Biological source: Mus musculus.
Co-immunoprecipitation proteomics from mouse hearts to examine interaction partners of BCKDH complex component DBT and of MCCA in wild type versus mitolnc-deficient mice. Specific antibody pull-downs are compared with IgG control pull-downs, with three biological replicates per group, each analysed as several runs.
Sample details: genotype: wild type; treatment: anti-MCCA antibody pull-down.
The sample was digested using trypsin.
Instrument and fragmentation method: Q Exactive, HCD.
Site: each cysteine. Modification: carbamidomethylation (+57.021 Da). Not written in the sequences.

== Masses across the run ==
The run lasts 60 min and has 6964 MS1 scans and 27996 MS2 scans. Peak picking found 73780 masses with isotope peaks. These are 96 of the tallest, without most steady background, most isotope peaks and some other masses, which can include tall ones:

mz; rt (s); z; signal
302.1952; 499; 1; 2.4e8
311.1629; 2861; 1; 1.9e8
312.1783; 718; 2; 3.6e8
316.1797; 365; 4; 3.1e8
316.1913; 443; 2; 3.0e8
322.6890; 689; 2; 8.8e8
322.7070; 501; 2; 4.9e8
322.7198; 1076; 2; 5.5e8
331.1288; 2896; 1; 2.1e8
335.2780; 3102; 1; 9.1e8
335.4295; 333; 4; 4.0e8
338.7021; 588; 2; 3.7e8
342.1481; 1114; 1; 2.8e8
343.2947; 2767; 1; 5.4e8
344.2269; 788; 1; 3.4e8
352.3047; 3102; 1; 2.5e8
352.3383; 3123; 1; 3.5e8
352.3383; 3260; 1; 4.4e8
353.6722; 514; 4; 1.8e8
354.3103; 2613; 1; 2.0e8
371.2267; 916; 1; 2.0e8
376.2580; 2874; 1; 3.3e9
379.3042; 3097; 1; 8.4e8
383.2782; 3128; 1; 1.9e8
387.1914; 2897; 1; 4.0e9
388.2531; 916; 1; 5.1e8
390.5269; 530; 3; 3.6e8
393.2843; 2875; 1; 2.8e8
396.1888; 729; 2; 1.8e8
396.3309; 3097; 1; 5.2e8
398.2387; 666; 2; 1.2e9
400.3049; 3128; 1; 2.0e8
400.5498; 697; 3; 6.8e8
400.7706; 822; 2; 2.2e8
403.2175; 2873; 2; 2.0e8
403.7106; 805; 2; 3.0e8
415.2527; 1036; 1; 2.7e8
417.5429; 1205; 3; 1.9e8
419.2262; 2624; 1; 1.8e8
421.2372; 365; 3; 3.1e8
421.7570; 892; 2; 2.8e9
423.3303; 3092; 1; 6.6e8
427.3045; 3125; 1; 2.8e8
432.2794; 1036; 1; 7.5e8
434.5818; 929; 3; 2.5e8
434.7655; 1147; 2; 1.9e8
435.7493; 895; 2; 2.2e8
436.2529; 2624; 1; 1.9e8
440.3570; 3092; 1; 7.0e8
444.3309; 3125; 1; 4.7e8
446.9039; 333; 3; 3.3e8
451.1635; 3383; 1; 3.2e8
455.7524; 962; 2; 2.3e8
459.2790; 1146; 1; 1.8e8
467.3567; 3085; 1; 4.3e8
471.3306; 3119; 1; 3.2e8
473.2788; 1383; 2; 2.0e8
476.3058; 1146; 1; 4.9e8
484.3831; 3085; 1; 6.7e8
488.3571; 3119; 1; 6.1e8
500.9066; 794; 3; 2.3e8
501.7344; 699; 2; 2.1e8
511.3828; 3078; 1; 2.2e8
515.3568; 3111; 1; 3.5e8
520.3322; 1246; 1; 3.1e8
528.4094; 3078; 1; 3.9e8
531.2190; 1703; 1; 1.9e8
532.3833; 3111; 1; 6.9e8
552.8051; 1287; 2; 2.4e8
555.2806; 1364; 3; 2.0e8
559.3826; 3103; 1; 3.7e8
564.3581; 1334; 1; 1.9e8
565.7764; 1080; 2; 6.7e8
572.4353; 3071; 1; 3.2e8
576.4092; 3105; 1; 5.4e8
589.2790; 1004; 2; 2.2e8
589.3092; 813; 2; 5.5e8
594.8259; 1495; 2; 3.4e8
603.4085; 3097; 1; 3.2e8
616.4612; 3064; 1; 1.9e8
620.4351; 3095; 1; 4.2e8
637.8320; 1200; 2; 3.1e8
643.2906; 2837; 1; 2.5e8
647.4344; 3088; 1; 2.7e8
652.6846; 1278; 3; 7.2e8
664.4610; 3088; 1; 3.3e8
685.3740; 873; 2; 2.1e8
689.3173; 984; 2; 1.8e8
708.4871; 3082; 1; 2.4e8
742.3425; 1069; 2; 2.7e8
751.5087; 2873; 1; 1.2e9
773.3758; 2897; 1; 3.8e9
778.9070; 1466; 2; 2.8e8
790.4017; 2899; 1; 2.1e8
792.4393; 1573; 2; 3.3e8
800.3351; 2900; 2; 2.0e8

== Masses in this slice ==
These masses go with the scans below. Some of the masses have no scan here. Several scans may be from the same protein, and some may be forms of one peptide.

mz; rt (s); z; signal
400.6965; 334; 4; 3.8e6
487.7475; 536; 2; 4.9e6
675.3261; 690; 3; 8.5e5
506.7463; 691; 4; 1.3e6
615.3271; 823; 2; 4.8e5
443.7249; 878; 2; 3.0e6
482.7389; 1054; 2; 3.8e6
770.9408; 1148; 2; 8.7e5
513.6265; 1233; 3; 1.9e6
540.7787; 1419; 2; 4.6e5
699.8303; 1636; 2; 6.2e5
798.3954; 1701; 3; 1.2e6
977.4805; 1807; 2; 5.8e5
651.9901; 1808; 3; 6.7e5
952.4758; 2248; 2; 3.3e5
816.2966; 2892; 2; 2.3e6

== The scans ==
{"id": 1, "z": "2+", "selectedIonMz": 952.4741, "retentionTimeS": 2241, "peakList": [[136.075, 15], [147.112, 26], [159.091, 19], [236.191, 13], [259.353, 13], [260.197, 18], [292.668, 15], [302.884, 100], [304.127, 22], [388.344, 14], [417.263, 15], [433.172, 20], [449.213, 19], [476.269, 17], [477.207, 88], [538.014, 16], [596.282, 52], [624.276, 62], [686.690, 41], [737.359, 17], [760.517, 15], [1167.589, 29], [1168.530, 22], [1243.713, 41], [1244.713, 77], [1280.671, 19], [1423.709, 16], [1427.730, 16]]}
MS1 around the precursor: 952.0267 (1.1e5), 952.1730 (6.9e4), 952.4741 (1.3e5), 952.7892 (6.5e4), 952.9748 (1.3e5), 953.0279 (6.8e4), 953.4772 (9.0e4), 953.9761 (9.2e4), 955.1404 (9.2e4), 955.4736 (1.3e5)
Proposed sequence: LN(-17.03)EHFLNTTDFLDTIK
Certainty: unlikely
Source protein: Isocitrate dehydrogenase [NADP], mitochondrial (Idh2, P54071), if the peptide is right
Peak labels: y1 (147.112), y2 (260.197), a4 (449.213), y4 (476.269), b4 (477.207), a5 (596.282), b5 (624.276), b6 (737.359), y10 (1167.589), b10 (1168.530), y11 (1280.671), y12 (1427.730)

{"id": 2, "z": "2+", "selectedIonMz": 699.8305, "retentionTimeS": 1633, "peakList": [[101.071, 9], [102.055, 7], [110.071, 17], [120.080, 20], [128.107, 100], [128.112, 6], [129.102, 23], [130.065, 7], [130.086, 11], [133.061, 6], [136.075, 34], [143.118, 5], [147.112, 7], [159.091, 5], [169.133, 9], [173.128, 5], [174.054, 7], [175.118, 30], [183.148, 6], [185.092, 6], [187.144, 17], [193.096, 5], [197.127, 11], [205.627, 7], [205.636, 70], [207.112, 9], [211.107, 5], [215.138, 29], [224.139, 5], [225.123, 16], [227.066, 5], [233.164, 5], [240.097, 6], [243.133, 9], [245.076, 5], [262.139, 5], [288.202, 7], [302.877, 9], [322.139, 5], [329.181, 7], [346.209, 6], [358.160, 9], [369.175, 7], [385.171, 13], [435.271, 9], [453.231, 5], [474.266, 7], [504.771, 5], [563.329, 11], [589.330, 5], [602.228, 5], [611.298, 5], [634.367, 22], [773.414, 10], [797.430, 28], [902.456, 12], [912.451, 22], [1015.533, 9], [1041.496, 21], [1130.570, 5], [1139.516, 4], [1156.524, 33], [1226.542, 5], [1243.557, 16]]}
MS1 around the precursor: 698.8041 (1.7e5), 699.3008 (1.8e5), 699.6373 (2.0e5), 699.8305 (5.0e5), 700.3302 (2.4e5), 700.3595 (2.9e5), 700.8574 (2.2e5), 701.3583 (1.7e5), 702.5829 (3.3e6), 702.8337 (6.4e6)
Proposed sequence: (+42.01)-LSDEDYAQFIR
Certainty: probable
Source protein: Small ribosomal subunit protein uS9m (Mrps9, Q9D7N3)
Peak labels: imm Q (101.071), imm E (102.055), imm F (120.080), a1 (128.107), imm Y (136.075), y1 (175.118), a2 (215.138), b2-H2O (225.123), int DE-H2O (227.066), b2 (243.133), int DE (245.076), y2 (288.202), b3 (358.160), y3 (435.271), y4 (563.329), b5 (602.228), y5 (634.367), y6 (797.430), y7 (912.451), y8 (1041.496), y9 (1156.524), y10 (1243.557)

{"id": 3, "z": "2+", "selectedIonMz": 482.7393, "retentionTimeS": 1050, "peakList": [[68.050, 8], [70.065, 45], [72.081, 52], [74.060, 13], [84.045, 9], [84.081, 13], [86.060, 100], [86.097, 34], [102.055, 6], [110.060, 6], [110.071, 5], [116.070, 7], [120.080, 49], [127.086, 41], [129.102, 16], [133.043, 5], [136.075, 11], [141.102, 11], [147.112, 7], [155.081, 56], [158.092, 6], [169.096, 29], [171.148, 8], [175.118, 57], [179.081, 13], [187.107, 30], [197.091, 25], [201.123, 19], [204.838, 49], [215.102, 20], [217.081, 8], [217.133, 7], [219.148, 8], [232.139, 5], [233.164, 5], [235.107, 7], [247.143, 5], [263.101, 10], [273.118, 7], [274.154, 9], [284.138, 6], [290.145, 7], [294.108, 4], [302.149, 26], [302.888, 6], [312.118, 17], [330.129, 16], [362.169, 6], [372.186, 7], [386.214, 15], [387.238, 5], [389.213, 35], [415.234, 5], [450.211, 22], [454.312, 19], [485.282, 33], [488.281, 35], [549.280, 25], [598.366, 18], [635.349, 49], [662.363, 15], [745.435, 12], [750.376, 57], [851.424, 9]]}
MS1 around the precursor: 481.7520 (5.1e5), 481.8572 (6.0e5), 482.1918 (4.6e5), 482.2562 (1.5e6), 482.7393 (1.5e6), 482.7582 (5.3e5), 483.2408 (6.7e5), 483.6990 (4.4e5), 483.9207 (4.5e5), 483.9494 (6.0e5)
Proposed sequence: (+42.01)-ATDFVVDR
Certainty: probable
Source protein: Isocitrate dehydrogenase [NADP], mitochondrial (Idh2, P54071)
Peak labels: imm V (72.081), imm T (74.060), a1 (86.060), imm F (120.080), y1-NH3 (158.092), y1 (175.118), a2 (187.107), b2-H2O (197.091), b2 (215.102), int TD (217.081), int FV-CO (219.148), int DF-CO (235.107), int FV (247.143), int DF (263.101), y2-NH3 (273.118), y2 (290.145), b3-H2O (312.118), b3 (330.129), int DFV (362.169), y3-NH3 (372.186), y3 (389.213), y4 (488.281), y5 (635.349), y6 (750.376), y7 (851.424)

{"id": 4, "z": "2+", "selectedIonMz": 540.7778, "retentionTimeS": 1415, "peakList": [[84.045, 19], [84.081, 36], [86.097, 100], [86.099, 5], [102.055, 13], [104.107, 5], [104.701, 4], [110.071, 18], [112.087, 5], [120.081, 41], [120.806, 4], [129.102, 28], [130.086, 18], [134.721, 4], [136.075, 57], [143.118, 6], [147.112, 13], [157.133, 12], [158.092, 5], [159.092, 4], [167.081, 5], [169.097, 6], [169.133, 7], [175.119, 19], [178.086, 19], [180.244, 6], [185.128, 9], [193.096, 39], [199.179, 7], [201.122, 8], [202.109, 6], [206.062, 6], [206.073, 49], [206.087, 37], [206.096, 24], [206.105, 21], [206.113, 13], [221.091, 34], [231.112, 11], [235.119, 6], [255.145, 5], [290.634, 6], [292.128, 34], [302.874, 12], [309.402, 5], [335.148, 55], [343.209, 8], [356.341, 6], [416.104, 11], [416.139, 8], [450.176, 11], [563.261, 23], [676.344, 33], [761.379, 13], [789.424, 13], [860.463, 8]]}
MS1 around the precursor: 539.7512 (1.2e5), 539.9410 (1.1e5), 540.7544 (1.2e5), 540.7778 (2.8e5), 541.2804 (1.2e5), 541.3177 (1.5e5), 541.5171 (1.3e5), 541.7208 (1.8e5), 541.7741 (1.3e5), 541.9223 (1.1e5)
Proposed sequence: GYALLIDCR
Certainty: confident
Source protein: Galactokinase (Galk1, Q9R0N0)
Peak labels: imm L/I (86.097), imm R-NH3 (112.087), imm Y (136.075), int AL-CO (157.133), y1-NH3 (158.092), y1 (175.119), int AL (185.128), a2 (193.096), b2 (221.091), b3 (292.128), y2 (335.148), y3 (450.176), y4 (563.261), y5 (676.344), y6 (789.424), y7 (860.463)

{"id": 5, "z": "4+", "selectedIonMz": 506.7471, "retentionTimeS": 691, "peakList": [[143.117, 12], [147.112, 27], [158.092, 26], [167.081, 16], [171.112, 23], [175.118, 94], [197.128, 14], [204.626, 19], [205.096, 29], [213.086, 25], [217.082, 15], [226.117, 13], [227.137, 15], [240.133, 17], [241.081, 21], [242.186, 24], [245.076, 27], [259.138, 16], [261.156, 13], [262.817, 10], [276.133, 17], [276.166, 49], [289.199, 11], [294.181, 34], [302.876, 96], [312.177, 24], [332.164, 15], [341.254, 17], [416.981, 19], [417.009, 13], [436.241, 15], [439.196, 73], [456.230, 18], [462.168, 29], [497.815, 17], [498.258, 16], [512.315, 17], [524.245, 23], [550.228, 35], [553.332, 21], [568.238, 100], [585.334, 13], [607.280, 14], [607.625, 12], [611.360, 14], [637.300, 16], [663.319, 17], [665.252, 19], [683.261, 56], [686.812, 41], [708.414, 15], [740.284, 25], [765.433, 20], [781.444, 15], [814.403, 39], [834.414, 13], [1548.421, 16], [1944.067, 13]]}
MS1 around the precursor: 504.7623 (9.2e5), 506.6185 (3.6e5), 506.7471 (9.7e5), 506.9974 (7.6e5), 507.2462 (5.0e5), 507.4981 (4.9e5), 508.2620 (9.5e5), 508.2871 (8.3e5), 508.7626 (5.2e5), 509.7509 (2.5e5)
Proposed sequence: IKVEKPVVEM(+15.99)DGDEM(+31.99)TR
Certainty: probable
Source protein: Isocitrate dehydrogenase [NADP], mitochondrial (Idh2, P54071)
Peak labels: y1-NH3 (158.092), y1 (175.118), b4-NH3++ (227.137), b2 (242.186), y2-NH3 (259.138), y2 (276.166), b3 (341.254), y3 (439.196), y4-H2O (550.228), y4 (568.238), b10++ (585.334), y5-H2O (665.252), y5 (683.261), y6 (740.284)

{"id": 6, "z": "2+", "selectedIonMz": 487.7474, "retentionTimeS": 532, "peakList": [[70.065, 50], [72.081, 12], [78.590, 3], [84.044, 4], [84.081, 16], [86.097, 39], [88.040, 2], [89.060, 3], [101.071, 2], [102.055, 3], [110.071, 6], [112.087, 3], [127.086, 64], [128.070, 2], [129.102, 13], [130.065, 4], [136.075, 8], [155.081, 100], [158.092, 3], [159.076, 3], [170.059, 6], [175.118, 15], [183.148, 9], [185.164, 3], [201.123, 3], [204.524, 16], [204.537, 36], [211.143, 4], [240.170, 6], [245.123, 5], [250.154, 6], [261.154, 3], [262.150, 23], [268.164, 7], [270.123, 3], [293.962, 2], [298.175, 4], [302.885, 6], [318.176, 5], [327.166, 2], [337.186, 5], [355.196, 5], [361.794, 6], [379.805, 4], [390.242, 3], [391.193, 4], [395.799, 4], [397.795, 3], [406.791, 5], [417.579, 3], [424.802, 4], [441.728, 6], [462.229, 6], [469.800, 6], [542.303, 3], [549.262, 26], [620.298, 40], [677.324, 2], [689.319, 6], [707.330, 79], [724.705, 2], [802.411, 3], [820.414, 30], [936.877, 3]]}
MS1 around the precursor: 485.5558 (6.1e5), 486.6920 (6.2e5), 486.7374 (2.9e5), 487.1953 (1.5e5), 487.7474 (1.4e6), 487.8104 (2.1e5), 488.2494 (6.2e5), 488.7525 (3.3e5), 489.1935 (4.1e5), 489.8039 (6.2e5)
Proposed sequence: GPLSASAESR
Certainty: confident
Source protein: Small ribosomal subunit protein uS9m (Mrps9, Q9D7N3)
Peak labels: imm P (70.065), imm E-H2O (84.044), imm L/I (86.097), imm E (102.055), imm R-NH3 (112.087), a2 (127.086), b2 (155.081), y1-NH3 (158.092), int SA (159.076), y1 (175.118), int PL-CO (183.148), int LS (201.123), int PL (211.143), a3 (240.170), y2-NH3 (245.123), b3-H2O (250.154), y2 (262.150), b3 (268.164), int PLS (298.175), b4-H2O (337.186), b4 (355.196), y3 (391.193), y4 (462.229), y5 (549.262), y6 (620.298), y7-H2O (689.319), y7 (707.330), y8 (820.414)

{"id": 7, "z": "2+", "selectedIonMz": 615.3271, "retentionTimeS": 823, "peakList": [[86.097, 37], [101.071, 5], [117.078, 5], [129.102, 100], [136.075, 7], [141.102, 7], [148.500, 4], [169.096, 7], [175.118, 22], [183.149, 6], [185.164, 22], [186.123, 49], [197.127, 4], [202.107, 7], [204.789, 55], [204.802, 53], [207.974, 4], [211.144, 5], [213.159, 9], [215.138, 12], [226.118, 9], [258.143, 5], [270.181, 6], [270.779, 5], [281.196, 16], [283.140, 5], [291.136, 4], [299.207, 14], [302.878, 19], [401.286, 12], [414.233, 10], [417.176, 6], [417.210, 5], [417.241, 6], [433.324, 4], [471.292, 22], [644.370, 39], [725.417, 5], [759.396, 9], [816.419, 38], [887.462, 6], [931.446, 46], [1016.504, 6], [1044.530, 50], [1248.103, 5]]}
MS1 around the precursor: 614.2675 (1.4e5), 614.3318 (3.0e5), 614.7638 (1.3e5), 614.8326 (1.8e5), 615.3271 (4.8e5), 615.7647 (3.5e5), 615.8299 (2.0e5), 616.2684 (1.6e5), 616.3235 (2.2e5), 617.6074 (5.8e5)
Proposed sequence: GKLDGN(+0.98)QDLIR
Certainty: probable
Source protein: Isocitrate dehydrogenase [NADP], mitochondrial (Idh2, P54071)
Peak labels: imm L/I (86.097), imm Q (101.071), b2-NH3 (169.096), y1 (175.118), b2 (186.123), b3-H2O (281.196), b3 (299.207), y3 (401.286), b4 (414.233), y5 (644.370), y6 (759.396), y7 (816.419), y8 (931.446), y9 (1044.530)

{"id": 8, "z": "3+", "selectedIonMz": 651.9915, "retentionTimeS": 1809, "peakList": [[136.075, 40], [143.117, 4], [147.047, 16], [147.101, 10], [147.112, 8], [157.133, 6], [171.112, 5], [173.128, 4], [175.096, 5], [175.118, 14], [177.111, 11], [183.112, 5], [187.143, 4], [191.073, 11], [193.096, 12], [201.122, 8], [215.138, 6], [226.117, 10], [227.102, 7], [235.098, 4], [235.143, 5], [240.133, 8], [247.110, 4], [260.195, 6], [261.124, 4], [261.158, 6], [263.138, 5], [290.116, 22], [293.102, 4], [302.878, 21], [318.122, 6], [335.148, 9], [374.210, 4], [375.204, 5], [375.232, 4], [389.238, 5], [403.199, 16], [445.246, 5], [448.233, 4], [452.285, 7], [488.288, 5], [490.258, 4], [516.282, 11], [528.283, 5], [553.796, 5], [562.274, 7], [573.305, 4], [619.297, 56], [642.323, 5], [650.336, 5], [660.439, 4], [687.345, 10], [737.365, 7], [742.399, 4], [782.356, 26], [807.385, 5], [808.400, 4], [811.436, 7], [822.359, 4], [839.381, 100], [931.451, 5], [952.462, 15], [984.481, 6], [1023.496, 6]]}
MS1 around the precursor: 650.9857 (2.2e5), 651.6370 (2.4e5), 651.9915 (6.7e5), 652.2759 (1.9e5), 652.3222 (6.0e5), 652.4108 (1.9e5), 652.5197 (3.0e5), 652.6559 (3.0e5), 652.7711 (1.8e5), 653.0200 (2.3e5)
Proposed sequence: AAM(+15.99)LLGSVGDALGYGNICR
Certainty: probable
Source protein: Inactive ADP-ribosyltransferase ARH2 (Adprhl1, Q8BGK2)
Peak labels: imm Y (136.075), int LG-CO (143.117), int LG (171.112), y1 (175.118), b3-CH4SO (226.117), int M(+15.99)L (261.124), b3 (290.116), y2-NH3 (318.122), y2 (335.148), int M(+15.99)LL (374.210), a4 (375.204), b4 (403.199), int AM(+15.99)LL (445.246), y3 (448.233), b5-CH4SO (452.285), a5 (488.288), b5 (516.282), y4 (562.274), b6 (573.305), y5 (619.297), b7-H2O (642.323), y6 (782.356), y7-NH3 (822.359), y7 (839.381), b10 (931.451), y8 (952.462), b11-H2O (984.481), y9 (1023.496)

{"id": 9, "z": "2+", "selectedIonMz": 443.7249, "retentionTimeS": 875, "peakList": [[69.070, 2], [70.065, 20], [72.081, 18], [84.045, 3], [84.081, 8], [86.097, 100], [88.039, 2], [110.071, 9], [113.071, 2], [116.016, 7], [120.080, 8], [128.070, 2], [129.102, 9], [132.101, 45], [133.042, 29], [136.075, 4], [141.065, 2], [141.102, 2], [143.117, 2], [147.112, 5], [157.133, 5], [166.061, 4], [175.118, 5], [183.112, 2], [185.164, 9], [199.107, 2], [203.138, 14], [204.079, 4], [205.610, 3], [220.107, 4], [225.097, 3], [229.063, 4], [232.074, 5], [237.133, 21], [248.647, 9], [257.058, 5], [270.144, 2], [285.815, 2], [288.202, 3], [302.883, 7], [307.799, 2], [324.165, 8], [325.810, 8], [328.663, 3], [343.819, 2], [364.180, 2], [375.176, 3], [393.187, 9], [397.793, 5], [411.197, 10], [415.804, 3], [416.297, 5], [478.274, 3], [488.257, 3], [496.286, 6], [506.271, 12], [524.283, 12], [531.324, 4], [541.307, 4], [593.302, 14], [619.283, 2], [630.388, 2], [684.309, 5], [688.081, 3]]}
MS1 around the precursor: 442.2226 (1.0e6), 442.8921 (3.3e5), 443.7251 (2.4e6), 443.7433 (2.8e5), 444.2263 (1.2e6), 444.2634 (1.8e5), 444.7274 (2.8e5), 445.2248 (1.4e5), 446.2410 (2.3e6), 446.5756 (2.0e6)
Proposed sequence: VHSSICAL
Certainty: confident
Source protein: Laforin (Epm2a, Q9WUA5)
Peak labels: imm V (72.081), imm L/I (86.097), imm H (110.071), y1 (132.101), imm C(cam) (133.042), y2 (203.138), int CA-CO (204.079), int HS (225.097), int CA (232.074), b2 (237.133), b3 (324.165), b4-H2O (393.187), b4 (411.197), a5 (496.286), b5-H2O (506.271), b5 (524.283), b6 (684.309)

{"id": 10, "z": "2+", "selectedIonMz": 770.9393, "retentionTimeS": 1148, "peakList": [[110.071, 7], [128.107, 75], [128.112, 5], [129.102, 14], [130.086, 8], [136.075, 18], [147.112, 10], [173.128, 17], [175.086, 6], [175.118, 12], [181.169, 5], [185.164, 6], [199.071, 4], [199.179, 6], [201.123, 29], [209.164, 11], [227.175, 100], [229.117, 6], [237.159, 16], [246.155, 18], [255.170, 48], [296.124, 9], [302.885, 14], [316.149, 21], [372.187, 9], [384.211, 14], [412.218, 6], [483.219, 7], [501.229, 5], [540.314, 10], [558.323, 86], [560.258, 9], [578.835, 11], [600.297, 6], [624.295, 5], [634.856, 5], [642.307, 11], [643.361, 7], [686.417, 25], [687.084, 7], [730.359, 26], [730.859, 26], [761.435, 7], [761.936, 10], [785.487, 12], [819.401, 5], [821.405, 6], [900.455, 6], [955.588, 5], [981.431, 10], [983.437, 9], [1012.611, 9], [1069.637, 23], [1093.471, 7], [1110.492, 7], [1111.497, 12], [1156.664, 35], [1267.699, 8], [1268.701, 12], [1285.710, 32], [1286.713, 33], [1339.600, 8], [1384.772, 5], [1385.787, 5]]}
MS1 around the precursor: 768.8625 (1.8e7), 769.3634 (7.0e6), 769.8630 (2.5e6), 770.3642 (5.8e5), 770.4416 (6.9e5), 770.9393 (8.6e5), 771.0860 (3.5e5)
Proposed sequence: SLAAQGGVKGTPARAR picked at isotope +1
Certainty: likely
Source protein: Uncharacterized protein (Gm9997, Q8C8Z0), if the peptide is right
Peak labels: a2 (173.128), y1 (175.118), b2 (201.123), y2 (246.155), y13++ (634.856), parent-H2O++ (761.435), parent-NH3++ (761.936), y9 (955.588), y10 (1012.611), y11 (1069.637), y13 (1268.701)

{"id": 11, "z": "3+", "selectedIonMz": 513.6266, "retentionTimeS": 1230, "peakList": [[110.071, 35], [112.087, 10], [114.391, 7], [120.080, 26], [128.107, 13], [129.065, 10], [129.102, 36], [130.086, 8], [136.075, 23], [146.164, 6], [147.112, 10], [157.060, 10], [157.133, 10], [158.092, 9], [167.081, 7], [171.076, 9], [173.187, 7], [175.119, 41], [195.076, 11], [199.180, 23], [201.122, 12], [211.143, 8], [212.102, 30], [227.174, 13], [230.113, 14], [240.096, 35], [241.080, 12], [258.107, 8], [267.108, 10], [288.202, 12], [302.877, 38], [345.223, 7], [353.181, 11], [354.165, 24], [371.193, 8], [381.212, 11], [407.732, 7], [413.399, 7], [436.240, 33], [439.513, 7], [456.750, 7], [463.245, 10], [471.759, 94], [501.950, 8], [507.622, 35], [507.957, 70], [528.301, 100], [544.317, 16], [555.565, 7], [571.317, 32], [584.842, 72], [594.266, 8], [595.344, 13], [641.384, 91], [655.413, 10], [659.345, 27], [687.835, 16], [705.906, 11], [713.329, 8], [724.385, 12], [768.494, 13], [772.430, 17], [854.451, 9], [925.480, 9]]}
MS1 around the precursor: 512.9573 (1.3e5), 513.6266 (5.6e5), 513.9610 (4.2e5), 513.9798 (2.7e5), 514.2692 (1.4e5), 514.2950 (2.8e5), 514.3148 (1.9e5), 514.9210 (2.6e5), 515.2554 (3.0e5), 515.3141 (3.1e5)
Proposed sequence: QELLLAGSRPELGR
Certainty: confident
Source protein: Laforin (Epm2a, Q9WUA5)
Peak labels: imm R-NH3 (112.087), int AG (129.065), y1-NH3 (158.092), y1 (175.119), int LL-CO (199.180), int LL (227.174), a2 (230.113), b2-H2O (240.096), b2-NH3 (241.080), b2 (258.107), y3 (345.223), b3-H2O (353.181), b3-NH3 (354.165), b3 (371.193), y7++ (407.732), y8++ (436.240), y9-NH3++ (463.245), y9++ (471.759), parent-H2O+++ (507.622), y10++ (528.301), y5 (571.317), y11++ (584.842), y12++ (641.384), y13++ (705.906), y8-NH3 (854.451), y9-NH3 (925.480)

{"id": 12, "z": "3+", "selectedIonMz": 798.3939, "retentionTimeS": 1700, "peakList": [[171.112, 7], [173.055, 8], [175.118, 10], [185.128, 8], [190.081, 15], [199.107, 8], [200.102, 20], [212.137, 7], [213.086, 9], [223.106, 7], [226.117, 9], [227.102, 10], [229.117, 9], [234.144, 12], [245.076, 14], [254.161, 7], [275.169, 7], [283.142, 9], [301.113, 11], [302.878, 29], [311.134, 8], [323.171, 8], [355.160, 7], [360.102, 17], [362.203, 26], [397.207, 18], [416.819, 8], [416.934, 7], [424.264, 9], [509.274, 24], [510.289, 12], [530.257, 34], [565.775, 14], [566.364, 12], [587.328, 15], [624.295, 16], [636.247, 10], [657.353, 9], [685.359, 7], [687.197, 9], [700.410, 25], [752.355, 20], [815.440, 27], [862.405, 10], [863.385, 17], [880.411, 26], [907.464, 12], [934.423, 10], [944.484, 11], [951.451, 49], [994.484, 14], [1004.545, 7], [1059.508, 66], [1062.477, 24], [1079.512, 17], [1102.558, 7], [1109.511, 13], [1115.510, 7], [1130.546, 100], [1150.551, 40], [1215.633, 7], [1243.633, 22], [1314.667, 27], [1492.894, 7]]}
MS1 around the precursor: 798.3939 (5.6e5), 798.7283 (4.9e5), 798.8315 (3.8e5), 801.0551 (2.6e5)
Proposed sequence: RPAVYIDEDALAQAQQDFSQK
Certainty: confident
Source protein: Laforin (Epm2a, Q9WUA5)
Peak labels: int AV (171.112), int AL (185.128), int AQ (200.102), int ID (229.117), int DE (245.076), b2 (254.161), y2 (275.169), int DED (360.102), y3 (362.203), b4 (424.264), y4 (509.274), b9++ (530.257), b10++ (565.775), b5 (587.328), y5 (624.295), b6 (700.410), y6 (752.355), b7 (815.440), y7-H2O (862.405), y7-NH3 (863.385), y7 (880.411), y8-NH3 (934.423), b8 (944.484), y8 (951.451), b9 (1059.508), y9-NH3 (1062.477), y9 (1079.512), a10 (1102.558), b20-NH3++ (1115.510), b10 (1130.546), y10 (1150.551), a11 (1215.633), b11 (1243.633), b12 (1314.667)

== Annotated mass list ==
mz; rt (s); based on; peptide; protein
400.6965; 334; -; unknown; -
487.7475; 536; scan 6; GPLSASAESR; Mrps9
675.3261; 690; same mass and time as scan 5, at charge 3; IKVEKPVVEM(+15.99)DGDEM(+31.99)TR; Idh2
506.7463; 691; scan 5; IKVEKPVVEM(+15.99)DGDEM(+31.99)TR; Idh2
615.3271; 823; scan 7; GKLDGN(+0.98)QDLIR; Idh2
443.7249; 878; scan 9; VHSSICAL; Epm2a
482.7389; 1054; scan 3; (+42.01)-ATDFVVDR; Idh2
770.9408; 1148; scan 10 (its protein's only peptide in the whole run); SLAAQGGVKGTPARAR picked at isotope +1 (uncertain); Uncharacterized protein (Q8C8Z0), if the peptide is right (rests on one peptide)
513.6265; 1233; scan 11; QELLLAGSRPELGR; Epm2a
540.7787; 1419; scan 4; GYALLIDCR; Galk1
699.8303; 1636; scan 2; (+42.01)-LSDEDYAQFIR; Mrps9
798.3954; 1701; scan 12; RPAVYIDEDALAQAQQDFSQK; Epm2a
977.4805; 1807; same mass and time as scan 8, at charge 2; AAM(+15.99)LLGSVGDALGYGNICR; Adprhl1
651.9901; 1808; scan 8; AAM(+15.99)LLGSVGDALGYGNICR; Adprhl1
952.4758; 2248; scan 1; LN(-17.03)EHFLNTTDFLDTIK (only a guess); Idh2, if the peptide is right
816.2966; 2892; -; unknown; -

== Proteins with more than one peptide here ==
- Scans 2 and 6: 2 peptides of Small ribosomal subunit protein uS9m (Mrps9, Q9D7N3). These scans cover residues 177-186 and 207-217 of its 390 residues.
- Scans 3, 5 and 7: 3 peptides of Isocitrate dehydrogenase [NADP], mitochondrial (Idh2, P54071). These scans cover residues 44-60, 181-188 and 383-393 of its 452 residues. Scan 1 may belong here too.
- Scans 9, 11 and 12: 3 peptides of Laforin (Epm2a, Q9WUA5). These scans cover residues 18-31, 299-319 and 323-330 of its 330 residues.